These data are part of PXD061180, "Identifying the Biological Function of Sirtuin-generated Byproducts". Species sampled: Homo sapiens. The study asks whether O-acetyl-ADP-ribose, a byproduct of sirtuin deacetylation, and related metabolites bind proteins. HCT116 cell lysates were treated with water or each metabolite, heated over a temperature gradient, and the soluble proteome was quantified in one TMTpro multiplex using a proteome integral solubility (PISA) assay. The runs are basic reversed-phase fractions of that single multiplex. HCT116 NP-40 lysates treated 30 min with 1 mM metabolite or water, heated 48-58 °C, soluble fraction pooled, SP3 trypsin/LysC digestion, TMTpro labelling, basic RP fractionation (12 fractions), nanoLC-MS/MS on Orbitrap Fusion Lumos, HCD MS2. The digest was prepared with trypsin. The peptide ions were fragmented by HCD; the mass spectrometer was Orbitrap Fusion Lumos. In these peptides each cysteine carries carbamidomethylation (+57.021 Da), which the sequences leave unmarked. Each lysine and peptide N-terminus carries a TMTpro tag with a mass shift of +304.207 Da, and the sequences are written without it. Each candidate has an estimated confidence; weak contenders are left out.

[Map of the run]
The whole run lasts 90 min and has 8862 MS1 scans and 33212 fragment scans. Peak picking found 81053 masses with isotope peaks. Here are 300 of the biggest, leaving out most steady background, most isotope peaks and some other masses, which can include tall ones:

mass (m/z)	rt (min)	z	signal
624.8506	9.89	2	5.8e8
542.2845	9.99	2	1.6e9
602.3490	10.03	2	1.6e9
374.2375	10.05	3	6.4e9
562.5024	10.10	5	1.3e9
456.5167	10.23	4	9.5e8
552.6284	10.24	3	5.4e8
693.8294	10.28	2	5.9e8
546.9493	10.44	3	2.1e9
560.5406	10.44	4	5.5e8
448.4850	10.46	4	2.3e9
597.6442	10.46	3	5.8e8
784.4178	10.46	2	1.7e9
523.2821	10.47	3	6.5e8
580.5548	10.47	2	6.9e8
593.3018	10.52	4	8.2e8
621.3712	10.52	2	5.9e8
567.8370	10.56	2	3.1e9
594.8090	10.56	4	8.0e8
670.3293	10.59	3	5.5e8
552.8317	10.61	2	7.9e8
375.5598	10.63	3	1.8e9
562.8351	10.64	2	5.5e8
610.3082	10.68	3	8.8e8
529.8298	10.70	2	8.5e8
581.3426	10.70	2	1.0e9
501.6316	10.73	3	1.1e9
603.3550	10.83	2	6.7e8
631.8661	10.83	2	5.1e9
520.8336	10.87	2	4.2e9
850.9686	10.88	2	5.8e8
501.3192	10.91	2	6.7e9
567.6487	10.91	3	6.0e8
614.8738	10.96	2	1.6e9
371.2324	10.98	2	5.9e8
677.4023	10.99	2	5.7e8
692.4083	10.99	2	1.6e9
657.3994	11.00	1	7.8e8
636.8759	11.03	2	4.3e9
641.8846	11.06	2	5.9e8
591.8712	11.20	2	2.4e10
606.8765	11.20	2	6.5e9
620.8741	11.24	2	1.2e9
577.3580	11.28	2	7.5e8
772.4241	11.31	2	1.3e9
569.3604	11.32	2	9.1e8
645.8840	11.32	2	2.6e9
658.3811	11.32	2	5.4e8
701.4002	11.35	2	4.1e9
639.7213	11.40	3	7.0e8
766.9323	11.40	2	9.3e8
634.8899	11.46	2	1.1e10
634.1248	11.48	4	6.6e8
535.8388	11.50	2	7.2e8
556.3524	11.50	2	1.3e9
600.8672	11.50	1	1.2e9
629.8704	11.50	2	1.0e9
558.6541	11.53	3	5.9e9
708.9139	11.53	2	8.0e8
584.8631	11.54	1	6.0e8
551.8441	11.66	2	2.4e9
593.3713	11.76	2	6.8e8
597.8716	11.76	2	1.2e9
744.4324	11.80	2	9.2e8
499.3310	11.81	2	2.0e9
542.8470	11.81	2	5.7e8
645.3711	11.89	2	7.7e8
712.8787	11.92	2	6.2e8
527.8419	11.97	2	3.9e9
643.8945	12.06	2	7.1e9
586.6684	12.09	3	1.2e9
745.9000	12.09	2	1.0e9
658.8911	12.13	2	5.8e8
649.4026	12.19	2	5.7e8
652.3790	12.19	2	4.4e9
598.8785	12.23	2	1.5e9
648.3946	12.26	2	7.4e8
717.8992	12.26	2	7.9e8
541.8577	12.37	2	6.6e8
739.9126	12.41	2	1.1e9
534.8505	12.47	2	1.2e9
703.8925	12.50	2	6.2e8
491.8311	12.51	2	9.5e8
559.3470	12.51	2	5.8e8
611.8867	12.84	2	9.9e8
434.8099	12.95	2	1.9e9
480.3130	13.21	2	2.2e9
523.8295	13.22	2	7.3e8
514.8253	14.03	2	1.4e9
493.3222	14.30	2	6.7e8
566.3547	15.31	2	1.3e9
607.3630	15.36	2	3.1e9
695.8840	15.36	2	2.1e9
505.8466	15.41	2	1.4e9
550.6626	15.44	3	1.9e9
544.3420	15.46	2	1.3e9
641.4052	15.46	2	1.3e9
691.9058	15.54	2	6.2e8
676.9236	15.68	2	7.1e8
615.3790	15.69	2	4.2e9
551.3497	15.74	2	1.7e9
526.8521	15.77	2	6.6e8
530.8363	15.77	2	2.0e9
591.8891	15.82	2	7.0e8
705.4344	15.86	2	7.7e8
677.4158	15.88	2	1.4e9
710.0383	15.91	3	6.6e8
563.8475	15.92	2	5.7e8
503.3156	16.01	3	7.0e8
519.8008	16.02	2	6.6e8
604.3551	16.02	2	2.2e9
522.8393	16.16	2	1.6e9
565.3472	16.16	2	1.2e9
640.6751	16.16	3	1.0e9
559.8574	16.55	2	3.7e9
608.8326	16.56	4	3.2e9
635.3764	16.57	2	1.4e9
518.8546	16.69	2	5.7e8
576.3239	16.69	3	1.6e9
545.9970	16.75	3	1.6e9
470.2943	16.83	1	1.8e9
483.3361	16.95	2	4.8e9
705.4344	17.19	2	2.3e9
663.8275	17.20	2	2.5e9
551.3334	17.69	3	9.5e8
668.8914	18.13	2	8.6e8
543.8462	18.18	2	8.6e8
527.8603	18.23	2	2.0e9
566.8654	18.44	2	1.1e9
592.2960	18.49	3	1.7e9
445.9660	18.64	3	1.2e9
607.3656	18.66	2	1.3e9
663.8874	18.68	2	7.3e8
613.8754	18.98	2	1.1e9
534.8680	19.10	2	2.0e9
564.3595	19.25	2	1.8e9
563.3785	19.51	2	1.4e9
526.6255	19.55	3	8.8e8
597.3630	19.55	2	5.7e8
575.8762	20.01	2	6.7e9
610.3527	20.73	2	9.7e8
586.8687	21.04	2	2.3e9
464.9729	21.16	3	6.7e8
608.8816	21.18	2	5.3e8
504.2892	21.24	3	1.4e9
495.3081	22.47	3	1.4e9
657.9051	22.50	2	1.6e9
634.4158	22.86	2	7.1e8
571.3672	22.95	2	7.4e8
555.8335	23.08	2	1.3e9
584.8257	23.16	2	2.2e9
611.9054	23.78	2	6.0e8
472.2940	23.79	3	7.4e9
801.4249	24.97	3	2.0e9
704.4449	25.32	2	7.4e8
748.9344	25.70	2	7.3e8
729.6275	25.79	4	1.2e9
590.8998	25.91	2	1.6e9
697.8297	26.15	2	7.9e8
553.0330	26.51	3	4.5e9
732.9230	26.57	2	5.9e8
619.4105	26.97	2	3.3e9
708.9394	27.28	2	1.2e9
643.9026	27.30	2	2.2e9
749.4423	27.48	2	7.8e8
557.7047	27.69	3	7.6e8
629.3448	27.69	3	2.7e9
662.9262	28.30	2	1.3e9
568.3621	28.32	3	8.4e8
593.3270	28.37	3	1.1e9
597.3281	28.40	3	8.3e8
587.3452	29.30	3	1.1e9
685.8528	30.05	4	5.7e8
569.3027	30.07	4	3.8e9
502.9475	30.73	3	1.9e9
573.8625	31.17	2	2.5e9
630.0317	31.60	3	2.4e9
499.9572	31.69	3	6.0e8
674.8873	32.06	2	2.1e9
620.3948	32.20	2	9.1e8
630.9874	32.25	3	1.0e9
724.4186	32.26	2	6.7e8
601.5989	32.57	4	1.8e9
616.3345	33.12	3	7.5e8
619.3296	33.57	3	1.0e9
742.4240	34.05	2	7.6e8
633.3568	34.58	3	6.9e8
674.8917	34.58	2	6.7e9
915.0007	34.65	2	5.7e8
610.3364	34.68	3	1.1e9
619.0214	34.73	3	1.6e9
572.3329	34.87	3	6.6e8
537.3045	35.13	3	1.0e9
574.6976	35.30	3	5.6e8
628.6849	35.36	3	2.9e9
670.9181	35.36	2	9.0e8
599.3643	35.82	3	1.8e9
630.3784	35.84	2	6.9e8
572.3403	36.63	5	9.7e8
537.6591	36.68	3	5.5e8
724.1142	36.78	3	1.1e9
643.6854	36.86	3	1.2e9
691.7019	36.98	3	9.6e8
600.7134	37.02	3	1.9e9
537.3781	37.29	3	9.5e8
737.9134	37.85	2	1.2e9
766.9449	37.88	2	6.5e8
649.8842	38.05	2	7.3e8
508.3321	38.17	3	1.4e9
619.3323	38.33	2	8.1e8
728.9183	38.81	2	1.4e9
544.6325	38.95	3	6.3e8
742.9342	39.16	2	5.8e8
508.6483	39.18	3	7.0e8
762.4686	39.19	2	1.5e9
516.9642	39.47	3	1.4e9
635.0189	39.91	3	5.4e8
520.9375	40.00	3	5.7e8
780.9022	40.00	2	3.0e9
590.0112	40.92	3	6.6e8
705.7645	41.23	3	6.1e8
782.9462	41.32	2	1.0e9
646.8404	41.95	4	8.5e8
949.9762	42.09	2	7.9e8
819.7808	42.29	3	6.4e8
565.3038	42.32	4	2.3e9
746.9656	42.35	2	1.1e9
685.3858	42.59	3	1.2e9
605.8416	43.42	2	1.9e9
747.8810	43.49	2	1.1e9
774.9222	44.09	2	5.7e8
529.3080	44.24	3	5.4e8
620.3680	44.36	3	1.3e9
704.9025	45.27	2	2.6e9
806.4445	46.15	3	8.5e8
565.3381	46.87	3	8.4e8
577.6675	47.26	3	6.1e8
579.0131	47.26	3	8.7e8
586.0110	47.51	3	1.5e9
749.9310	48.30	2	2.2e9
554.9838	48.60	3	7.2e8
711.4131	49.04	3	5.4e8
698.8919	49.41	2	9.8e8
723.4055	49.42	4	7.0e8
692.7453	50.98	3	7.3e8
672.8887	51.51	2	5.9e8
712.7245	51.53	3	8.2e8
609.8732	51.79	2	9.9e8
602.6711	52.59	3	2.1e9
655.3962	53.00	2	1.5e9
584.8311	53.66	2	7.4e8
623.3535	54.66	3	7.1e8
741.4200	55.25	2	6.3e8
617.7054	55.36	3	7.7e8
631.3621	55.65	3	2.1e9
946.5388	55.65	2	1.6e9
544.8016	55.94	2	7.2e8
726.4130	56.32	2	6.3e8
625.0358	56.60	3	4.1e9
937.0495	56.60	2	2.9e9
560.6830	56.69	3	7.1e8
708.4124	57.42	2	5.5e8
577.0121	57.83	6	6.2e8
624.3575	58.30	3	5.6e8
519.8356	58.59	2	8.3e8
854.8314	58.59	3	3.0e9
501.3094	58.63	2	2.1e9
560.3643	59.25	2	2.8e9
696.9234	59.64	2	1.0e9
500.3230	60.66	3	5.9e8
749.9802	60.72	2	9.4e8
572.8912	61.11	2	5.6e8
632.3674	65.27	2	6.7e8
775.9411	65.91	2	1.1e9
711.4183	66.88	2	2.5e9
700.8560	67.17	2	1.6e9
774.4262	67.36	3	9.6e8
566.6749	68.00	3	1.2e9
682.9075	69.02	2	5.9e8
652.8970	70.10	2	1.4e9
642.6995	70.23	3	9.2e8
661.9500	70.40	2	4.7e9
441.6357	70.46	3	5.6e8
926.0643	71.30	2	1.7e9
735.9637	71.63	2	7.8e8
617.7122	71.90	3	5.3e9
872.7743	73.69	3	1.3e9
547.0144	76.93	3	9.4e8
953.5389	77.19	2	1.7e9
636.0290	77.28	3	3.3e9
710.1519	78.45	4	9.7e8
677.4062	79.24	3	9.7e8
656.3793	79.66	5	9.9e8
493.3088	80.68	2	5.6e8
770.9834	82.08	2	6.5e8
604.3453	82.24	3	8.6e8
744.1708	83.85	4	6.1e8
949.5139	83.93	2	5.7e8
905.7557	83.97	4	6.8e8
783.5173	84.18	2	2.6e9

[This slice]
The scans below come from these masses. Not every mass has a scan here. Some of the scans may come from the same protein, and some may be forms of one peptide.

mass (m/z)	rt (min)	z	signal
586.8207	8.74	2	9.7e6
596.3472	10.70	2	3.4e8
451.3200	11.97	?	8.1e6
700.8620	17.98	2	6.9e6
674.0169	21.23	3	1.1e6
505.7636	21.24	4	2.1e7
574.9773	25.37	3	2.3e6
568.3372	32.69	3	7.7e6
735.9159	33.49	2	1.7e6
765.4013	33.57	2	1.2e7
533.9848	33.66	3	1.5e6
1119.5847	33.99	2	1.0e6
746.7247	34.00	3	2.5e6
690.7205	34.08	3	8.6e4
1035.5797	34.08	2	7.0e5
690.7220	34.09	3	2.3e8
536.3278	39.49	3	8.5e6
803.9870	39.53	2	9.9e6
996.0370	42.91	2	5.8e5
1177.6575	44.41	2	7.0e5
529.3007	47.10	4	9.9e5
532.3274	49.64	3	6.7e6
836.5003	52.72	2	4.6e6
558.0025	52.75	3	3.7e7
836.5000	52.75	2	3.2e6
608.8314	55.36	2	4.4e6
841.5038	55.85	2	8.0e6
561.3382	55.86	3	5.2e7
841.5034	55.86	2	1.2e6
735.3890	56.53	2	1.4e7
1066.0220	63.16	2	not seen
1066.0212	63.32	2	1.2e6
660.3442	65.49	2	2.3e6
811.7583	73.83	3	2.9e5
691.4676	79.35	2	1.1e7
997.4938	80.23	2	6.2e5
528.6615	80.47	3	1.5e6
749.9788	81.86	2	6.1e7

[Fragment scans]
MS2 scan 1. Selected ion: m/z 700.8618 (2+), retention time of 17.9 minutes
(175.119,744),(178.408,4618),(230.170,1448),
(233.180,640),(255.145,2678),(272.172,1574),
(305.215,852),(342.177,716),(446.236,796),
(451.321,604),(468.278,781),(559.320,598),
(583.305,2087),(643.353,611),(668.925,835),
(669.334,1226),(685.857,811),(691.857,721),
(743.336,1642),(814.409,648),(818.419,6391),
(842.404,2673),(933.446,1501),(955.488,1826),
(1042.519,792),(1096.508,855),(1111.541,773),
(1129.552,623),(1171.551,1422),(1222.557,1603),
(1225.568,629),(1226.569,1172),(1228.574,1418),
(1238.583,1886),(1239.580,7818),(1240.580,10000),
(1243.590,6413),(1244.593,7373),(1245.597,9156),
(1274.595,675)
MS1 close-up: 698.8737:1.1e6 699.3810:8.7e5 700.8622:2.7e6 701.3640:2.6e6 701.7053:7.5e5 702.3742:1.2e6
Candidate sequences:
  YDCVISSPR (confidence 0.99)
Source protein: Multifunctional procollagen lysine hydroxylase and glycosyltransferase LH3 (PLOD3, O60568)
Labelled peaks:
818.419	y7
255.145	y2-NH3
842.404	b4
583.305	b2
955.488	b5
743.336	b3
272.172	y2
933.446	y8
305.215	tag ion
446.236	y4
1042.519	b6
468.278	b1
1111.541	b7-H2O
175.119	y1
691.857	precursor-H2O(2+)
342.177	y3-NH3
814.409	a4
1129.552	b7
559.320	y5

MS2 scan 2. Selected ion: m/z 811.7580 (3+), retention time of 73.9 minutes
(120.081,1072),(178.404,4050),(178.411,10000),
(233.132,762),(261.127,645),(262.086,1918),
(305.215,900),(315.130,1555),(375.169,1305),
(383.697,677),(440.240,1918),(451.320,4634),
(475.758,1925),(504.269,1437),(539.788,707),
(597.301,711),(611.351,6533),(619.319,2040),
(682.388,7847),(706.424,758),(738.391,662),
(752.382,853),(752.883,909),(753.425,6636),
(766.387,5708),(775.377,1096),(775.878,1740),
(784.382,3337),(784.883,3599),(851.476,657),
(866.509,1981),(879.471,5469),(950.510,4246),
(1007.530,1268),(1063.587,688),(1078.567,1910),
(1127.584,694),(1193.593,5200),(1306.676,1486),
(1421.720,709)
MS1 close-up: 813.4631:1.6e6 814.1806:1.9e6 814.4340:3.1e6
Candidate sequences:
  PGCFIAGADINM[Oxidation]LAACK (confidence 0.99)
Source protein: Trifunctional enzyme subunit alpha, mitochondrial (HADHA, P40939)
Labelled peaks:
682.388	y3
753.425	y4
611.351	y2
766.387	b4
879.471	b5
1193.593	b9
451.320	y1
950.510	b6
619.319	b3
866.509	y5
262.086	NM[Oxidation] internal
1078.567	b8
315.130	AGAD internal
1306.676	b10
375.169	INM[Oxidation] internal
1007.530	b7
120.081	imm F
305.215	tag ion
233.132	M[Oxidation]L-CO internal
1127.584	y7
1063.587	y7-CH4SO
738.391	a4
851.476	a5
261.127	M[Oxidation]L internal

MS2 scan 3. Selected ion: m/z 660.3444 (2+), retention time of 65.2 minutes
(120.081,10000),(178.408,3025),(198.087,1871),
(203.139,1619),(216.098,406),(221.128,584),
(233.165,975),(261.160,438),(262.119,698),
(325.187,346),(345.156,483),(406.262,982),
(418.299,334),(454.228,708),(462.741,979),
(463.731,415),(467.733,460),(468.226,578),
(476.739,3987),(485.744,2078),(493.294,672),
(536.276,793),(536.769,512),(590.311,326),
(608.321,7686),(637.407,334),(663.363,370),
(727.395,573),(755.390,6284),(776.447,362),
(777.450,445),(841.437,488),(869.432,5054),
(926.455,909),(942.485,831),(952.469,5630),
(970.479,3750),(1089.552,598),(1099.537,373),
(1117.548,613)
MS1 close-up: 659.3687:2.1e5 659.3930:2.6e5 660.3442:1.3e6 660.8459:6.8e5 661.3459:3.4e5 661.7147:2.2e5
Candidate sequences:
  TSDFNTFLA (confidence 0.99)
Source protein: Cysteine and histidine-rich domain-containing protein 1 (CHORDC1, Q9UHD1)
Labelled peaks:
120.081	imm F
608.321	b3
755.390	b4
952.469	b6-H2O
869.432	b5
970.479	b6
198.087	NT-H2O internal
203.139	y2
406.262	b1
233.165	FL-CO internal
942.485	a6
262.119	FN internal
493.294	b2
1117.548	b7
1089.552	a7
727.395	a4
841.437	a5
261.160	FL internal
216.098	NT internal
1099.537	b7-H2O
590.311	b3-H2O

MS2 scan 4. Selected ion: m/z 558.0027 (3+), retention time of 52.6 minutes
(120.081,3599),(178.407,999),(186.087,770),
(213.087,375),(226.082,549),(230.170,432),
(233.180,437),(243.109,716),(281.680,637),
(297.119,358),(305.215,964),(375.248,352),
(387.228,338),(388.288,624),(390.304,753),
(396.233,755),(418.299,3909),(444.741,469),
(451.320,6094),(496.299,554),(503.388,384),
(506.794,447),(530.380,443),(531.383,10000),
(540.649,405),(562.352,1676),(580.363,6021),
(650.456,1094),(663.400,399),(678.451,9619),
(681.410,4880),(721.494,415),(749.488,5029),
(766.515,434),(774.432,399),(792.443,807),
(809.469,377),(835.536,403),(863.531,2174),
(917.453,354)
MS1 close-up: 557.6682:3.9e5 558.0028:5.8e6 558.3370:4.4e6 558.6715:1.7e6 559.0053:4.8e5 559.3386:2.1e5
Candidate sequences:
  LLFANQTEK (confidence 0.99)
Source protein: NADH-cytochrome b5 reductase 3 (CYB5R3, P00387) (or a close relative)
Labelled peaks:
531.383	b2
678.451	b3
451.320	y1
580.363	y2
749.488	b4
681.410	y3
418.299	b1
120.081	imm F
863.531	b5
562.352	y2-H2O
650.456	a3
305.215	tag ion
792.443	y4-NH3
186.087	AN internal
396.233	y4-H2O(2+)
390.304	a1
243.109	NQ internal
281.680	y2-H2O(2+)
721.494	a4
835.536	a5
663.400	y3-H2O
503.388	a2
809.469	y4

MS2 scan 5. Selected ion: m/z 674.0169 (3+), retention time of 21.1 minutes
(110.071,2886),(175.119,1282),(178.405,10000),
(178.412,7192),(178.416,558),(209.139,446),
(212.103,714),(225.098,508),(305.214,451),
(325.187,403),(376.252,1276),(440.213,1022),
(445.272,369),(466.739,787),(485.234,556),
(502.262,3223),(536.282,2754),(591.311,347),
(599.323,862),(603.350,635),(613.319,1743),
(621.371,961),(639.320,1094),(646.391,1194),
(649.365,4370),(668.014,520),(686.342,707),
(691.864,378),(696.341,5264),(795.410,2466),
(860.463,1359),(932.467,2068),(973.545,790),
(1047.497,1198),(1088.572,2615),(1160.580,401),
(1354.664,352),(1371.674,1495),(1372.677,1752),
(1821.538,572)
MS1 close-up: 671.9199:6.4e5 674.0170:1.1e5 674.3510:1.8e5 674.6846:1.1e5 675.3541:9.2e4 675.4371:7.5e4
Candidate sequences:
  ACLPNLDHVGHPTER (confidence 0.99)
Source protein: NADH-cytochrome b5 reductase 3 (CYB5R3, P00387)
Labelled peaks:
696.341	y6
649.365	b3
502.262	y4
110.071	imm H
536.282	b2
1088.572	b7
795.410	y7
932.467	y8
1372.677	y12+i
613.319	b8(2+)
1371.674	y12
860.463	b5
175.119	y1
376.252	b1
1047.497	y9
639.320	y5
440.213	PNLD internal
621.371	a3
973.545	b6
466.739	y8(2+)
212.103	PN internal
686.342	y12(2+)
485.234	y4-NH3
668.014	precursor-H2O(3+)
305.214	tag ion
325.187	LPN internal
1160.580	y10

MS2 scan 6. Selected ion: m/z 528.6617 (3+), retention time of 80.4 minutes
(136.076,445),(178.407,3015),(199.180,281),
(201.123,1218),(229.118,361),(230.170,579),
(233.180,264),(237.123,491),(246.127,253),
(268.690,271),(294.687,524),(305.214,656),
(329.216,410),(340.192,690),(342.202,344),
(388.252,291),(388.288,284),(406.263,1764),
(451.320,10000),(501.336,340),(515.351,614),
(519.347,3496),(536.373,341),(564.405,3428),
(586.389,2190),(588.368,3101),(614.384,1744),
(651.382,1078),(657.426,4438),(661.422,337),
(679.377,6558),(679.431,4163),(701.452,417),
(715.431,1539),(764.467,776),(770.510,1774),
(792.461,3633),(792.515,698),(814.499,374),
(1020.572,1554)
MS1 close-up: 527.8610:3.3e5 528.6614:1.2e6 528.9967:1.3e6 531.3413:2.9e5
Candidate sequences:
  TLCLLDIK (confidence 0.99)
Source protein: Diphthine methyl ester synthase (DPH5, Q9H2P9)
Labelled peaks:
451.320	y1
679.377	b3
679.431	y3
792.461	b4
519.347	b2
564.405	y2
406.263	b1
1020.572	b6
201.123	LD-CO internal
651.382	a3
764.467	a4
792.515	y4
305.214	tag ion
229.118	LD internal
342.202	LLD internal
501.336	b2-H2O
661.422	y3-H2O
388.252	y4-NH3(2+)

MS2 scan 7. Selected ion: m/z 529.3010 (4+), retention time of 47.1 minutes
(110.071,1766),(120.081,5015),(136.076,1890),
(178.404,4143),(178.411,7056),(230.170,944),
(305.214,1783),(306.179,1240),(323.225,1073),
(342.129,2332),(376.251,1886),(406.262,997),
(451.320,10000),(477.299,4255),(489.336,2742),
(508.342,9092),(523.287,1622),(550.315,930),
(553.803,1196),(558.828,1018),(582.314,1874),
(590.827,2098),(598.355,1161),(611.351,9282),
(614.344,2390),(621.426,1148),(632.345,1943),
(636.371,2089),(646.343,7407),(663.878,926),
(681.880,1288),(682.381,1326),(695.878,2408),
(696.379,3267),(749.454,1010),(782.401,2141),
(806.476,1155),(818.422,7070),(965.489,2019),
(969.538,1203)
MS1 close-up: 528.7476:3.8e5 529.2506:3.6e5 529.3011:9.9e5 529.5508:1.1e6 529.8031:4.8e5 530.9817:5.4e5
Candidate sequences:
  ALM[Oxidation]GLYHGQVLCK (confidence 0.99)
Source protein: Trifunctional enzyme subunit alpha, mitochondrial (HADHA, P40939)
Labelled peaks:
451.320	y1
611.351	y2
646.343	b9(2+)
696.379	b10(2+)+i
489.336	b2
695.878	b10(2+)
636.371	b3
136.076	imm Y
376.251	b1
582.314	b8(2+)
305.214	tag ion
110.071	imm H
306.179	y2(2+)
969.538	b6
553.803	b7(2+)
806.476	b5

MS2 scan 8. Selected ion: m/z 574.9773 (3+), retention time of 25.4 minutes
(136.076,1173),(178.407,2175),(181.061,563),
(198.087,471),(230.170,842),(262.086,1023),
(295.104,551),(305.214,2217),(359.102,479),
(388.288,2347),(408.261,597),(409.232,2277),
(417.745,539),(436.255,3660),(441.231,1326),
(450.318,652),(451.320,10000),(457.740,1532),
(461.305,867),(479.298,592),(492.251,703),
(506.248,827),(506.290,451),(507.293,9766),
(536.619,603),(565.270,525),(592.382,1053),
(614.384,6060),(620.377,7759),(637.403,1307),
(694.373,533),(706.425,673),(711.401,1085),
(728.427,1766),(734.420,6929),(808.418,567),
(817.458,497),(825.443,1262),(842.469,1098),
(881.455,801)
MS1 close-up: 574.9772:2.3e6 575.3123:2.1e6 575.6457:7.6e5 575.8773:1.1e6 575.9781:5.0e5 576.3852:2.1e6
Candidate sequences:
  MALNM[Oxidation]NNYK (confidence 0.99)
Source protein: Isoform 2 of Nebulette (NEBL, O76041-2)
Labelled peaks:
451.320	y1
507.293	b2
620.377	b3
734.420	b4
614.384	y2
436.255	b1
305.214	tag ion
728.427	y3
825.443	y4-NH3
136.076	imm Y
842.469	y4
711.401	y3-NH3
592.382	a3
262.086	NM[Oxidation] internal
881.455	b5
706.425	a4
408.261	a1
479.298	a2
817.458	b5-CH4SO

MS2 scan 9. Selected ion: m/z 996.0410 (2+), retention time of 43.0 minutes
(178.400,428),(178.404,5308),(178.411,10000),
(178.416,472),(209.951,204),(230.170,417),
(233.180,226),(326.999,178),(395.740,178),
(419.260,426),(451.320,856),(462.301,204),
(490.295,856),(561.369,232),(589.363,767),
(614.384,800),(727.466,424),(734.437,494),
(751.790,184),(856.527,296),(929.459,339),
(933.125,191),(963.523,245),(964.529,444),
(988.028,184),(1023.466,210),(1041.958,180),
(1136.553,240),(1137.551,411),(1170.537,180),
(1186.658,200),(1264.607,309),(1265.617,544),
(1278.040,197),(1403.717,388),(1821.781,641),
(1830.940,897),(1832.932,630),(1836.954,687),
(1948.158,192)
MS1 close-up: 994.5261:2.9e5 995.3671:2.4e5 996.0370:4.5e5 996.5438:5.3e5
Candidate sequences:
  NAVGCCGLQLYK (confidence 0.99)
Source protein: Diphthine methyl ester synthase (DPH5, Q9H2P9)
Labelled peaks:
490.295	b2
451.320	y1
614.384	y2
589.363	b3
419.260	b1
727.466	y3
1264.607	b9
1136.553	b8
561.369	a3
1023.466	b7
462.301	a2

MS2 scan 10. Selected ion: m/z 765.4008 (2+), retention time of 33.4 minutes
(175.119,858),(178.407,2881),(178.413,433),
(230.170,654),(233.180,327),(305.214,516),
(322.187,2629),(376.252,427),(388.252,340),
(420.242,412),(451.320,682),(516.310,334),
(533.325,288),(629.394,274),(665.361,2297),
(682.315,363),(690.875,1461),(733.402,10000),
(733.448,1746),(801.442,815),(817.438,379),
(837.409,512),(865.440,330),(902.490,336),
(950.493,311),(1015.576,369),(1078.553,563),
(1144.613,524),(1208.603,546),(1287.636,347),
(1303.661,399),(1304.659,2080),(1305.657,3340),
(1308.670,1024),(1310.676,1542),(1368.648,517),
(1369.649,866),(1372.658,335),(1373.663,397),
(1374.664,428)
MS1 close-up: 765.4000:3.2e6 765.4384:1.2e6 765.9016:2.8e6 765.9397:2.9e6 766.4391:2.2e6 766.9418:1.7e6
Candidate sequences:
  M[Oxidation]QIGDTIEFR (confidence 0.99)
Source protein: NADH-cytochrome b5 reductase 3 (CYB5R3, P00387)
Labelled peaks:
733.402	precursor-CH4SO(2+)
322.187	y2
665.361	y5
175.119	y1
801.442	b5-CH4SO
1078.553	y9
1144.613	b8-CH4SO
305.214	tag ion
837.409	y7
1015.576	b7-CH4SO
902.490	b6-CH4SO
516.310	b2-CH4SO
865.440	b5
950.493	y8
629.394	b3-CH4SO

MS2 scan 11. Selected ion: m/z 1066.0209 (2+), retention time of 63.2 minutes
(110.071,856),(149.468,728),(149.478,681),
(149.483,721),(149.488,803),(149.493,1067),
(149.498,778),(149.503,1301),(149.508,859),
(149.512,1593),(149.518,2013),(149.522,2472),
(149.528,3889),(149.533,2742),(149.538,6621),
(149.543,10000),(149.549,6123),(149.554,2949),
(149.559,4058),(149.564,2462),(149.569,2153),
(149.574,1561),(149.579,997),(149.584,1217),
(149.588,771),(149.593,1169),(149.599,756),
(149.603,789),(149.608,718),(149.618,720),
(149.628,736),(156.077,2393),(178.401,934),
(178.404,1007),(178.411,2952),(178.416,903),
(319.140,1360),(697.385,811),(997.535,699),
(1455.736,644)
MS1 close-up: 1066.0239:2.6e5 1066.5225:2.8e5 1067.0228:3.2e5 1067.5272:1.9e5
Candidate sequences:
  TYQGLESLEEVCVYH (confidence 0.50)
Source protein: Cysteine and histidine-rich domain-containing protein 1 (CHORDC1, Q9UHD1), if the peptide is right
Labelled peaks:
156.077	y1
319.140	y2
110.071	imm H
697.385	b3

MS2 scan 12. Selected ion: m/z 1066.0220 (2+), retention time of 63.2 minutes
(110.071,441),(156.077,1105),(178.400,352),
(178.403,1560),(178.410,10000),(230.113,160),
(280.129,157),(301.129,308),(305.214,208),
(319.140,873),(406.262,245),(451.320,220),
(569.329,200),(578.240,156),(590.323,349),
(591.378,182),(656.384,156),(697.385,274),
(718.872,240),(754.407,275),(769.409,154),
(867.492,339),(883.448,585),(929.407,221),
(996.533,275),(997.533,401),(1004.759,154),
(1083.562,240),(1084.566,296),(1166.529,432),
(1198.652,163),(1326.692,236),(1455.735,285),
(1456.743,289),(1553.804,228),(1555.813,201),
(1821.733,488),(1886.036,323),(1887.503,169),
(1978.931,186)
Candidate sequences:
  TYQGLESLEEVCVYH (confidence 0.99)
Source protein: Cysteine and histidine-rich domain-containing protein 1 (CHORDC1, Q9UHD1)
Labelled peaks:
156.077	y1
319.140	y2
110.071	imm H
867.492	b5
301.129	y2-H2O
1084.566	b7+i
754.407	b4
996.533	b6
697.385	b3
406.262	b1
1083.562	b7
1553.804	b11
305.214	tag ion
569.329	b2
578.240	y4

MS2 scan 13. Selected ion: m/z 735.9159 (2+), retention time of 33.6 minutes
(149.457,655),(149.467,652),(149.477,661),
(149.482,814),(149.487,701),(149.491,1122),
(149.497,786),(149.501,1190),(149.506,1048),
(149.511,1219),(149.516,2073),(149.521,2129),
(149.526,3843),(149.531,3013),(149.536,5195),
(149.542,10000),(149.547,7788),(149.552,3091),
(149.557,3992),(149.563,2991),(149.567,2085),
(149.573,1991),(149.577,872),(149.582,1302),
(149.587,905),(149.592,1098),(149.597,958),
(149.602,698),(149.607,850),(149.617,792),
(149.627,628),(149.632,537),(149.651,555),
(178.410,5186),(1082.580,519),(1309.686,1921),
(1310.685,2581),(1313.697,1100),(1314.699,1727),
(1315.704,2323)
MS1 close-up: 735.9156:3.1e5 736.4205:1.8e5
Candidate sequences:
  NFTGSSALLTR (confidence 0.60)
Source protein: Trifunctional enzyme subunit alpha, mitochondrial (HADHA, P40939), if the peptide is right
Labelled peaks:
1082.580	b8

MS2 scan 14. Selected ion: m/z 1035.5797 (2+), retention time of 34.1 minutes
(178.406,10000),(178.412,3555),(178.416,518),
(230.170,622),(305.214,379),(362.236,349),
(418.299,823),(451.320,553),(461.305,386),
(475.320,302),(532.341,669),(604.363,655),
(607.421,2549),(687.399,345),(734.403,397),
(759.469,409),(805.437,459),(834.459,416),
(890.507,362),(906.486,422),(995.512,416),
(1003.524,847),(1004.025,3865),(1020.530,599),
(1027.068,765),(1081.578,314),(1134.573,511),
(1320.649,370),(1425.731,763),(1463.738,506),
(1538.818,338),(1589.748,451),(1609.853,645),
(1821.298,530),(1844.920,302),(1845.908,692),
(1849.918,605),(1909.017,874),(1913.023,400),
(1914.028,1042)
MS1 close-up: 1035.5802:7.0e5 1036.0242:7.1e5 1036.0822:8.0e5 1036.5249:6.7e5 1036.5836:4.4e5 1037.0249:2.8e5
Candidate sequences:
  GVAINMVTEEDKR (confidence 0.99)
Source protein: Eukaryotic initiation factor 4A-I (EIF4A1, P60842)
Labelled peaks:
607.421	y2
1027.068	precursor-NH3(2+)
1425.731	y9
532.341	b3
1609.853	y11
1463.738	b11
805.437	y11(2+)
834.459	y4-NH3
759.469	b5
461.305	b2
305.214	tag ion
890.507	b6
362.236	b1
1538.818	y10
1081.578	y6

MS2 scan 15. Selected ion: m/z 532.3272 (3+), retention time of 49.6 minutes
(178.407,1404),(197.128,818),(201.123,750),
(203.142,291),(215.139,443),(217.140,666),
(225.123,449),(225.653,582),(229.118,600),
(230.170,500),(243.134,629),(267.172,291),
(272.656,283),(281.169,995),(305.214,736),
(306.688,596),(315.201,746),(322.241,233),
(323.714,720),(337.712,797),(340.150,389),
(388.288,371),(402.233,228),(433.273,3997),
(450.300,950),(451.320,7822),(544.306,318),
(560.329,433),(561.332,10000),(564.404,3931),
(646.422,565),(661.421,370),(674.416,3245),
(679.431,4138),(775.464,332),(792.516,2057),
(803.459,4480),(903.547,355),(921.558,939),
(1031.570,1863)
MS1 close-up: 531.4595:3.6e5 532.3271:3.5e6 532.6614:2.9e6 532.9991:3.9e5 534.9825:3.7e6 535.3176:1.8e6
Candidate sequences:
  QQIELDLK (confidence 0.99)
Source protein: Eukaryotic initiation factor 4A-I (EIF4A1, P60842)
Labelled peaks:
561.332	b2
451.320	y1
803.459	b4
679.431	y3
433.273	b1
564.404	y2
674.416	b3
792.516	y4
1031.570	b6
921.558	y5
201.123	LD-CO internal
305.214	tag ion
243.134	IE internal
229.118	LD internal
646.422	a3
225.123	IE-H2O internal
215.139	IE-CO internal
661.421	y3-H2O
903.547	y5-H2O
775.464	a4
544.306	b2-NH3

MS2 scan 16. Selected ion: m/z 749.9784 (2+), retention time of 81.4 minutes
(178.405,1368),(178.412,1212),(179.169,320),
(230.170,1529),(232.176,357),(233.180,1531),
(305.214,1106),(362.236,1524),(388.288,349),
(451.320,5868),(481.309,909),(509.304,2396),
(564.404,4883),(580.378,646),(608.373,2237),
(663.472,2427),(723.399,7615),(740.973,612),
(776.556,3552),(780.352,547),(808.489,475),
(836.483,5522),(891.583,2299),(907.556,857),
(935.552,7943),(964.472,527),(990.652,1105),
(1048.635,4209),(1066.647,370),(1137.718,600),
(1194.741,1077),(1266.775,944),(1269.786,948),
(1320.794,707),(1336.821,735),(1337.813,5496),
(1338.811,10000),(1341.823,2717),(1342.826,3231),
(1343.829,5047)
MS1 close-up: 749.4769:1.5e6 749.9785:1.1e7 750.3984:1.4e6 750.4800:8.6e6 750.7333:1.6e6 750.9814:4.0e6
Candidate sequences:
  GFVDLVIK (confidence 0.99)
Source protein: NADH-cytochrome b5 reductase 3 (CYB5R3, P00387)
Labelled peaks:
935.552	b6
723.399	b4
451.320	y1
836.483	b5
564.404	y2
1048.635	b7
776.556	y4
663.472	y3
509.304	b2
891.583	y5
608.373	b3
362.236	b1
305.214	tag ion
990.652	y6
481.309	a2
907.556	a6
580.378	a3
740.973	precursor-H2O(2+)
1137.718	y7
808.489	a5

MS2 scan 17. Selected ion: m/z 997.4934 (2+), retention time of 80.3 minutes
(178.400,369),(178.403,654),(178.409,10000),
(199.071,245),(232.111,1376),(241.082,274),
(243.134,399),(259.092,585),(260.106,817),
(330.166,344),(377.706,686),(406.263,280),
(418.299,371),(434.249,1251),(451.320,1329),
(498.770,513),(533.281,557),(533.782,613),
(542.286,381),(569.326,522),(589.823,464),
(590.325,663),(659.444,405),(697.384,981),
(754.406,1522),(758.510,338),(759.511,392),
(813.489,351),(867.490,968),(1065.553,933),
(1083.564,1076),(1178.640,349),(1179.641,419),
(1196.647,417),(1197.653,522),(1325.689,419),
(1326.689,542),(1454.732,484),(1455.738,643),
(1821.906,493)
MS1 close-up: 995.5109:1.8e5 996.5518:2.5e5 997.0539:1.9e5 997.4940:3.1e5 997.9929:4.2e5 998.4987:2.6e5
Relative to scan 12, this peptide measures about 137.06 Da lighter. Recurring here: scan 12's b1, b2, b3, b4, b5 and b7.
Candidate sequences:
  TYQGLESLEEVCVY (confidence 0.99)
Source protein: Cysteine and histidine-rich domain-containing protein 1 (CHORDC1, Q9UHD1)
Labelled peaks:
754.406	b4
1083.564	b7
697.384	b3
867.490	b5
1065.553	b7-H2O
1455.738	b10+i
1326.689	b9+i
1197.653	b8+i
569.326	b2
1454.732	b10
1179.641	b8-H2O+i
1325.689	b9
1196.647	b8
1178.640	b8-H2O
330.166	LES internal
406.263	b1

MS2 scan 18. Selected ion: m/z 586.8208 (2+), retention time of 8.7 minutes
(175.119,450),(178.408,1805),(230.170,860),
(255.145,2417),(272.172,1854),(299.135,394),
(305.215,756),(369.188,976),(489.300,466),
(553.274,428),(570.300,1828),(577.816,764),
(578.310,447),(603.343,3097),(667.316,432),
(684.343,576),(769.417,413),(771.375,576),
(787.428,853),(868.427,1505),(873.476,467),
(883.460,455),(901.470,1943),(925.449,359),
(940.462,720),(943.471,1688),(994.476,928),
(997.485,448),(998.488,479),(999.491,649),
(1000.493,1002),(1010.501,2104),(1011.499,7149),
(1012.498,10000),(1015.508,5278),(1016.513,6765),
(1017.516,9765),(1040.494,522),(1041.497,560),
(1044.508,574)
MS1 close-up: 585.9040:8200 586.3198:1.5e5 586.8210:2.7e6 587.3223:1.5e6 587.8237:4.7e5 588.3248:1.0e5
Candidate sequences:
  PSNPSNPR (confidence 0.99)
Source protein: Peptidyl-prolyl cis-trans isomerase D (PPID, Q08752)
Labelled peaks:
603.343	b3
255.145	y2-NH3
901.470	b6
272.172	y2
570.300	y5
369.188	y3-NH3
787.428	b5
577.816	precursor-H2O(2+)
305.215	tag ion
684.343	y6
771.375	y7
873.476	a6
489.300	b2
883.460	b6-H2O
175.119	y1
578.310	precursor-NH3(2+)
667.316	y6-NH3
553.274	y5-NH3
769.417	b5-H2O
299.135	SNP internal

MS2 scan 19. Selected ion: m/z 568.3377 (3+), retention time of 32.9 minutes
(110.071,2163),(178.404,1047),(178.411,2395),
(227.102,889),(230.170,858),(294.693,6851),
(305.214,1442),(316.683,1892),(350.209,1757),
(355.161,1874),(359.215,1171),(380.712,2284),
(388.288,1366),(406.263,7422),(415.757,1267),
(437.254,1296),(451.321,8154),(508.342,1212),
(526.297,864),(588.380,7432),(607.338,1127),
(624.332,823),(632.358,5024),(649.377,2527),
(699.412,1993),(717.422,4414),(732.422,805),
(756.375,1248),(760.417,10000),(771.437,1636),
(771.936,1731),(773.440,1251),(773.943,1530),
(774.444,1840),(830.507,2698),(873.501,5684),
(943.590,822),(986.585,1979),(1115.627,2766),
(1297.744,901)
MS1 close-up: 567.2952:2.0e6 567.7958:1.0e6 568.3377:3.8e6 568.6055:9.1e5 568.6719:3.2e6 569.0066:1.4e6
Candidate sequences:
  TPEQLLEHK (confidence 0.99)
Source protein: Zinc finger protein 827 (ZNF827, Q17R98)
Labelled peaks:
760.417	b4
451.321	y1
588.380	y2
406.263	b1
294.693	y2(2+)
873.501	b5
632.358	b3
717.422	y3
1115.627	b7
830.507	y4
649.377	y8(2+)
110.071	imm H
699.412	y3-H2O
986.585	b6
355.161	PEQ internal
350.209	y3-H2O(2+)
305.214	tag ion
415.757	y4(2+)
359.215	y3(2+)
1297.744	y8
227.102	PE internal
943.590	y5
732.422	a4

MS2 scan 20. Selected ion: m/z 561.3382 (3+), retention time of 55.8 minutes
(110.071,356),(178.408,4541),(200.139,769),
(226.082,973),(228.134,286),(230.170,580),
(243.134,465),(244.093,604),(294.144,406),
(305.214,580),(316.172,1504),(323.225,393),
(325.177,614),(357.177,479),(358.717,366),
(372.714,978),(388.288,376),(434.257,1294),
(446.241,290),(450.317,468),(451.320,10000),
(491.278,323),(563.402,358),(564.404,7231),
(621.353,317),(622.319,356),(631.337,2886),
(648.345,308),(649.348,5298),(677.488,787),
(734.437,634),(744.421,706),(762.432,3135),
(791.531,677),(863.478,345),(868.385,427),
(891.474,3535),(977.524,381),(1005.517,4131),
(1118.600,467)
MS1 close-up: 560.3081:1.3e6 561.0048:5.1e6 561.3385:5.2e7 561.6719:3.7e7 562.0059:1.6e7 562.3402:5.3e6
Candidate sequences:
  EQSLENLIK (confidence 0.99)
Source protein: Diphthine methyl ester synthase (DPH5, Q9H2P9)
Labelled peaks:
451.320	y1
564.404	y2
649.348	b3
1005.517	b6
891.474	b5
762.432	b4
631.337	b3-H2O
434.257	b1
226.082	EN-H2O internal
677.488	y3
200.139	NL-CO internal
744.421	b4-H2O
791.531	y4
734.437	a4
244.093	EN internal
305.214	tag ion
357.177	LEN internal
1118.600	b7
243.134	LE internal
977.524	a6
863.478	a5
621.353	a3
228.134	NL internal

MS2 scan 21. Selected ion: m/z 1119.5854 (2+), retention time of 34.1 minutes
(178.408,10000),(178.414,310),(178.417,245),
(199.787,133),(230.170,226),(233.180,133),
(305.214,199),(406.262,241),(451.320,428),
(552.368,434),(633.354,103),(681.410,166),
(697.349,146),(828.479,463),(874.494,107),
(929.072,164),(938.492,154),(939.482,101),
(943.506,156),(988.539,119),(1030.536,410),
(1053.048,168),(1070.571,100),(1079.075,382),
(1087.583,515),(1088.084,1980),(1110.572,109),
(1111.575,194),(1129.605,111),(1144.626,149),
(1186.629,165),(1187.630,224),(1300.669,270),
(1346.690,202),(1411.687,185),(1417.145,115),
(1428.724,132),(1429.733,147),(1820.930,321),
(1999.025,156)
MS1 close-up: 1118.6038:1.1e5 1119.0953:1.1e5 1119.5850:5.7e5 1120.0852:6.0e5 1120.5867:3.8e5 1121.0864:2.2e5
Candidate sequences:
  TGSM[Oxidation]LQNGVSDFETK (confidence 0.99)
Source protein: Spermatogenesis-associated serine-rich protein 2 (SPATS2, Q86XZ4)
Labelled peaks:
1087.583	precursor-CH4SO(2+)
828.479	y4
552.368	y2
451.320	y1
1030.536	y6
1300.669	y9
406.262	b1
1187.630	y8+i
1346.690	b11-CH4SO
305.214	tag ion
681.410	y3
1186.629	y8
943.506	y5
938.492	b6
1144.626	b9-CH4SO
1429.733	y10+i
697.349	b4
1428.724	y10
988.539	b7-CH4SO
1129.605	y7
1110.572	precursor-H2O(2+)
874.494	b6-CH4SO
633.354	b4-CH4SO

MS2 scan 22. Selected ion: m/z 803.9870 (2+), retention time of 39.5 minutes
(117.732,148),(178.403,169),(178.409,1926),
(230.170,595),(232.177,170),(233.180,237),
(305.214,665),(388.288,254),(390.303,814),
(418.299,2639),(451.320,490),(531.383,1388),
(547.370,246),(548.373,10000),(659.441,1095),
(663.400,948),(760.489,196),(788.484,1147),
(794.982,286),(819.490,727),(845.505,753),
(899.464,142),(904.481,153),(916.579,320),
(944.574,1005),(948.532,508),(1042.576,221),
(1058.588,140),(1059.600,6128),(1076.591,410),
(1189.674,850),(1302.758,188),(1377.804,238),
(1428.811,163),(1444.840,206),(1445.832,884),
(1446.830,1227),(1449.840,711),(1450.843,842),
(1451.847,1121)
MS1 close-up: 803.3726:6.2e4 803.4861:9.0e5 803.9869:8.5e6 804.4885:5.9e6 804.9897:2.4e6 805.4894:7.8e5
Candidate sequences:
  ILQEGVDPK (confidence 0.99)
Source protein: Trifunctional enzyme subunit alpha, mitochondrial (HADHA, P40939)
Labelled peaks:
548.373	y2
1059.600	b7
418.299	b1
531.383	b2
788.484	b4
659.441	b3
944.574	b6
663.400	y3
1189.674	y8
390.303	a1
845.505	b5
819.490	y5
305.214	tag ion
948.532	y6
451.320	y1
1076.591	y7
916.579	a6
794.982	precursor-H2O(2+)
1042.576	b7-NH3
760.489	a4
1058.588	y7-H2O

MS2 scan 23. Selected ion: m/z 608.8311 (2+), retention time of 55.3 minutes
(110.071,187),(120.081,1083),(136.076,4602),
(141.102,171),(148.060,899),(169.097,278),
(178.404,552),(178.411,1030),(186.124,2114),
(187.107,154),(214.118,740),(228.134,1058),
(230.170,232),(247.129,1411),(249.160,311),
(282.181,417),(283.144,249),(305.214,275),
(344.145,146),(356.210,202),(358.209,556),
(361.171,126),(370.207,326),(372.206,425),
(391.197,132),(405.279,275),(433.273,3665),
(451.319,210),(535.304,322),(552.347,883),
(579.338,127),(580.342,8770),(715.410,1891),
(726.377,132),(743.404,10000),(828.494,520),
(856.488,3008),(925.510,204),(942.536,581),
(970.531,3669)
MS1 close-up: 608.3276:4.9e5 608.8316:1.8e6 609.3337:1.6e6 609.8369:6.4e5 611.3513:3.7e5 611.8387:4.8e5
Candidate sequences:
  QFYINVE (confidence 0.99)
Source protein: Eukaryotic initiation factor 4A-I (EIF4A1, P60842) (or a close relative)
Labelled peaks:
743.404	b3
580.342	b2
136.076	imm Y
970.531	b5
433.273	b1
856.488	b4
186.124	NV-CO internal
715.410	a3
247.129	y2
120.081	imm F
228.134	IN internal
148.060	y1
552.347	a2
214.118	NV internal
942.536	a5
828.494	a4
405.279	a1
305.214	tag ion
344.145	y3-NH3
391.197	YIN internal
726.377	b3-NH3
361.171	y3

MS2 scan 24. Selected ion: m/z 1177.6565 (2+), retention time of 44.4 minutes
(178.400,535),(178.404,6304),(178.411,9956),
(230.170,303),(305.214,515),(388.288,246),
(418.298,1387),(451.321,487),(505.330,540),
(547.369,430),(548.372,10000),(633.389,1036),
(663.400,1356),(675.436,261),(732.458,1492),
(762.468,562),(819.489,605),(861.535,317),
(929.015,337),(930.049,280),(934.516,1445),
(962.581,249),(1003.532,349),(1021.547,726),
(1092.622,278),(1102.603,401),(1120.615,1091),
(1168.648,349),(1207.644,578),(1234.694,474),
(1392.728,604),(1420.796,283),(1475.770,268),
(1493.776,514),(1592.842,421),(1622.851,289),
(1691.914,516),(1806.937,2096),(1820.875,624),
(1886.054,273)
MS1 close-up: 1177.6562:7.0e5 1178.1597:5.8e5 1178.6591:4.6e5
Candidate sequences:
  LSQVSDSVSGQTVVDPK (confidence 0.99)
Source protein: Pre-mRNA-processing factor 6 (PRPF6, O94906)
Labelled peaks:
548.372	y2
1806.937	b15
732.458	b4
934.516	b6
418.298	b1
663.400	y3
1120.615	b8
633.389	b3
1021.547	b7
819.489	b5
1392.728	b11
1207.644	b9
762.468	y4
505.330	b2
1691.914	b14
305.214	tag ion
1493.776	b12
451.321	y1
1234.694	y9
1592.842	b13
1102.603	b8-H2O
1003.532	b7-H2O
1168.648	precursor-H2O(2+)
861.535	y5
1622.851	y13
1420.796	y11
1092.622	a8
1475.770	b12-H2O
962.581	y6

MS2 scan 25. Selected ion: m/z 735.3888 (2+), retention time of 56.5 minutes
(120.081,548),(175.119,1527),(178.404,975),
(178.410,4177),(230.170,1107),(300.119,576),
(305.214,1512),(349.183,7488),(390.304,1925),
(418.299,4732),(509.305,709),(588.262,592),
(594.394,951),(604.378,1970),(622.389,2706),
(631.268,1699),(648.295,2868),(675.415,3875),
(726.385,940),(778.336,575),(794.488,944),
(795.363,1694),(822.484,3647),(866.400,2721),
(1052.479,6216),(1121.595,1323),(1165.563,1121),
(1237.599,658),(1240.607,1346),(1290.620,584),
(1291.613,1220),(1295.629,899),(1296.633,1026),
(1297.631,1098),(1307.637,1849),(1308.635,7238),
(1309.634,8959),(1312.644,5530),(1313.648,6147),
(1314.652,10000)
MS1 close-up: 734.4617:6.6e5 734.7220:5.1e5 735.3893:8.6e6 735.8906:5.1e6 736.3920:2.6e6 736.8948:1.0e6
Candidate sequences:
  LWAFPSDSSR (confidence 0.99)
Source protein: HMG box transcription factor BBX (BBX, Q8WY36)
Labelled peaks:
349.183	y3
1052.479	y9
418.299	b1
675.415	b3
822.484	b4
648.295	y6
866.400	y8
604.378	b2
390.304	a1
631.268	y6-NH3
795.363	y7
175.119	y1
305.214	tag ion
1121.595	b7
794.488	a4
726.385	precursor-H2O(2+)
300.119	PSD internal
778.336	y7-NH3
120.081	imm F

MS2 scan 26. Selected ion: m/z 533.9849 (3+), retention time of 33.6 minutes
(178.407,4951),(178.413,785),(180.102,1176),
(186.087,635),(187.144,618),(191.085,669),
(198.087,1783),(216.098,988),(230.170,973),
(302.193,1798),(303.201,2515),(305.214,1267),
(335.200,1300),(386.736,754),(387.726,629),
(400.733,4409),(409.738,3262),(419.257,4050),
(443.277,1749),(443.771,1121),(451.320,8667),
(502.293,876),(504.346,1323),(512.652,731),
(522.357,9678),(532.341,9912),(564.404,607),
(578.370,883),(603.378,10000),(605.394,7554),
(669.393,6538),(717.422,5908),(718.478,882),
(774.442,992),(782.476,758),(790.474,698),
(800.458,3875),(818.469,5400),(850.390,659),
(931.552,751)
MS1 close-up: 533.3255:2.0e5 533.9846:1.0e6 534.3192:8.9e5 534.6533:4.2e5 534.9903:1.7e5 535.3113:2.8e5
Candidate sequences:
  NIANTLM[Oxidation]AK (confidence 0.99)
Source protein: Pre-mRNA-processing factor 6 (PRPF6, O94906)
Labelled peaks:
603.378	b3
532.341	b2
522.357	y2
451.320	y1
605.394	y3-CH4SO
669.393	y3
717.422	b4
818.469	b5
419.257	b1
800.458	b5-H2O
303.201	y3-CH4SO(2+)
198.087	NT-H2O internal
504.346	a2
335.200	y3(2+)
305.214	tag ion
216.098	NT internal
718.478	y4-CH4SO
782.476	y4
931.552	b6
512.652	precursor-CH4SO(3+)
790.474	a5
186.087	AN internal

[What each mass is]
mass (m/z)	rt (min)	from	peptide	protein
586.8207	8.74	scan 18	PSNPSNPR	PPID
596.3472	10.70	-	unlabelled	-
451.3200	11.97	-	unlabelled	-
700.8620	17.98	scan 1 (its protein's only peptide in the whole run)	YDCVISSPR	PLOD3 (rests on one peptide)
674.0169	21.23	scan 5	ACLPNLDHVGHPTER	CYB5R3
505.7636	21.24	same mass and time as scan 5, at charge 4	ACLPNLDHVGHPTER	CYB5R3
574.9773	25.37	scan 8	MALNM[Oxidation]NNYK	NEBL
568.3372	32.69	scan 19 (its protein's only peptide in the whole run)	TPEQLLEHK	ZNF827 (rests on one peptide)
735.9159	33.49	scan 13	NFTGSSALLTR (uncertain)	HADHA, if the peptide is right
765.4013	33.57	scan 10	M[Oxidation]QIGDTIEFR	CYB5R3
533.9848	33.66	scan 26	NIANTLM[Oxidation]AK	PRPF6
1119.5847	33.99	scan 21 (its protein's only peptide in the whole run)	TGSM[Oxidation]LQNGVSDFETK	SPATS2 (rests on one peptide)
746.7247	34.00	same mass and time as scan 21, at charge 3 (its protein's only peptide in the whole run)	TGSM[Oxidation]LQNGVSDFETK	SPATS2 (rests on one peptide)
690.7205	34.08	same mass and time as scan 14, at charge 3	GVAINMVTEEDKR	EIF4A1
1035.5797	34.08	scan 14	GVAINMVTEEDKR	EIF4A1
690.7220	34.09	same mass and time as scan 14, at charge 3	GVAINMVTEEDKR	EIF4A1
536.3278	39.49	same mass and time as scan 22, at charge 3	ILQEGVDPK	HADHA
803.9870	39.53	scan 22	ILQEGVDPK	HADHA
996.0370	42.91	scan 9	NAVGCCGLQLYK	DPH5
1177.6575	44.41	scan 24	LSQVSDSVSGQTVVDPK	PRPF6
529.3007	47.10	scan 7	ALM[Oxidation]GLYHGQVLCK	HADHA
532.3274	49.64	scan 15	QQIELDLK	EIF4A1
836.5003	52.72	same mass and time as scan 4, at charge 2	LLFANQTEK	CYB5R3 (or a close relative)
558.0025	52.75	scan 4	LLFANQTEK	CYB5R3 (or a close relative)
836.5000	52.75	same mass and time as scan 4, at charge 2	LLFANQTEK	CYB5R3 (or a close relative)
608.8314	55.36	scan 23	QFYINVE	EIF4A1 (or a close relative)
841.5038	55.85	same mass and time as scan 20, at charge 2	EQSLENLIK	DPH5
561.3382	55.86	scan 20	EQSLENLIK	DPH5
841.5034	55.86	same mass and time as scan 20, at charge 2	EQSLENLIK	DPH5
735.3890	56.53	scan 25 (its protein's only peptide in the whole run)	LWAFPSDSSR	BBX (rests on one peptide)
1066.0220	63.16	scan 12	TYQGLESLEEVCVYH	CHORDC1
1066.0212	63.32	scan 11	TYQGLESLEEVCVYH (uncertain)	CHORDC1, if the peptide is right
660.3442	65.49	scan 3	TSDFNTFLA	CHORDC1
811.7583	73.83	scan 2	PGCFIAGADINM[Oxidation]LAACK	HADHA
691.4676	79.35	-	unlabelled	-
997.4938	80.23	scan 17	TYQGLESLEEVCVY	CHORDC1
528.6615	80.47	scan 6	TLCLLDIK	DPH5
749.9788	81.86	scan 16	GFVDLVIK	CYB5R3

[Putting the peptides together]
- Scans 2, 7 and 22: 3 peptides of Trifunctional enzyme subunit alpha, mitochondrial (HADHA, P40939). These scans cover residues 95-111, 338-350 and 561-569 of its 763 residues. Scan 13 may belong here too.
- Scans 3, 12 and 17: 3 peptides of Cysteine and histidine-rich domain-containing protein 1 (CHORDC1, Q9UHD1). These scans cover residues 165-179 and 199-207 of its 332 residues. Scan 11 may belong here too.
- Scans 4, 5, 10 and 16: 4 peptides of NADH-cytochrome b5 reductase 3 (CYB5R3, P00387). These scans cover residues 104-111, 134-143, 206-214 and 283-297 of its 301 residues. 1 of the peptides could also come from a close relative.
- Scans 6, 9 and 20: 3 peptides of Diphthine methyl ester synthase (DPH5, Q9H2P9). These scans cover residues 115-126, 159-166 and 169-177 of its 285 residues.
- Scans 14, 15 and 23: 3 peptides of Eukaryotic initiation factor 4A-I (EIF4A1, P60842). These scans cover residues 92-99, 248-254 and 370-382 of its 406 residues. 1 of the peptides could also come from a close relative.
- Scans 24 and 26: 2 peptides of Pre-mRNA-processing factor 6 (PRPF6, O94906). These scans cover residues 255-271 and 794-802 of its 941 residues.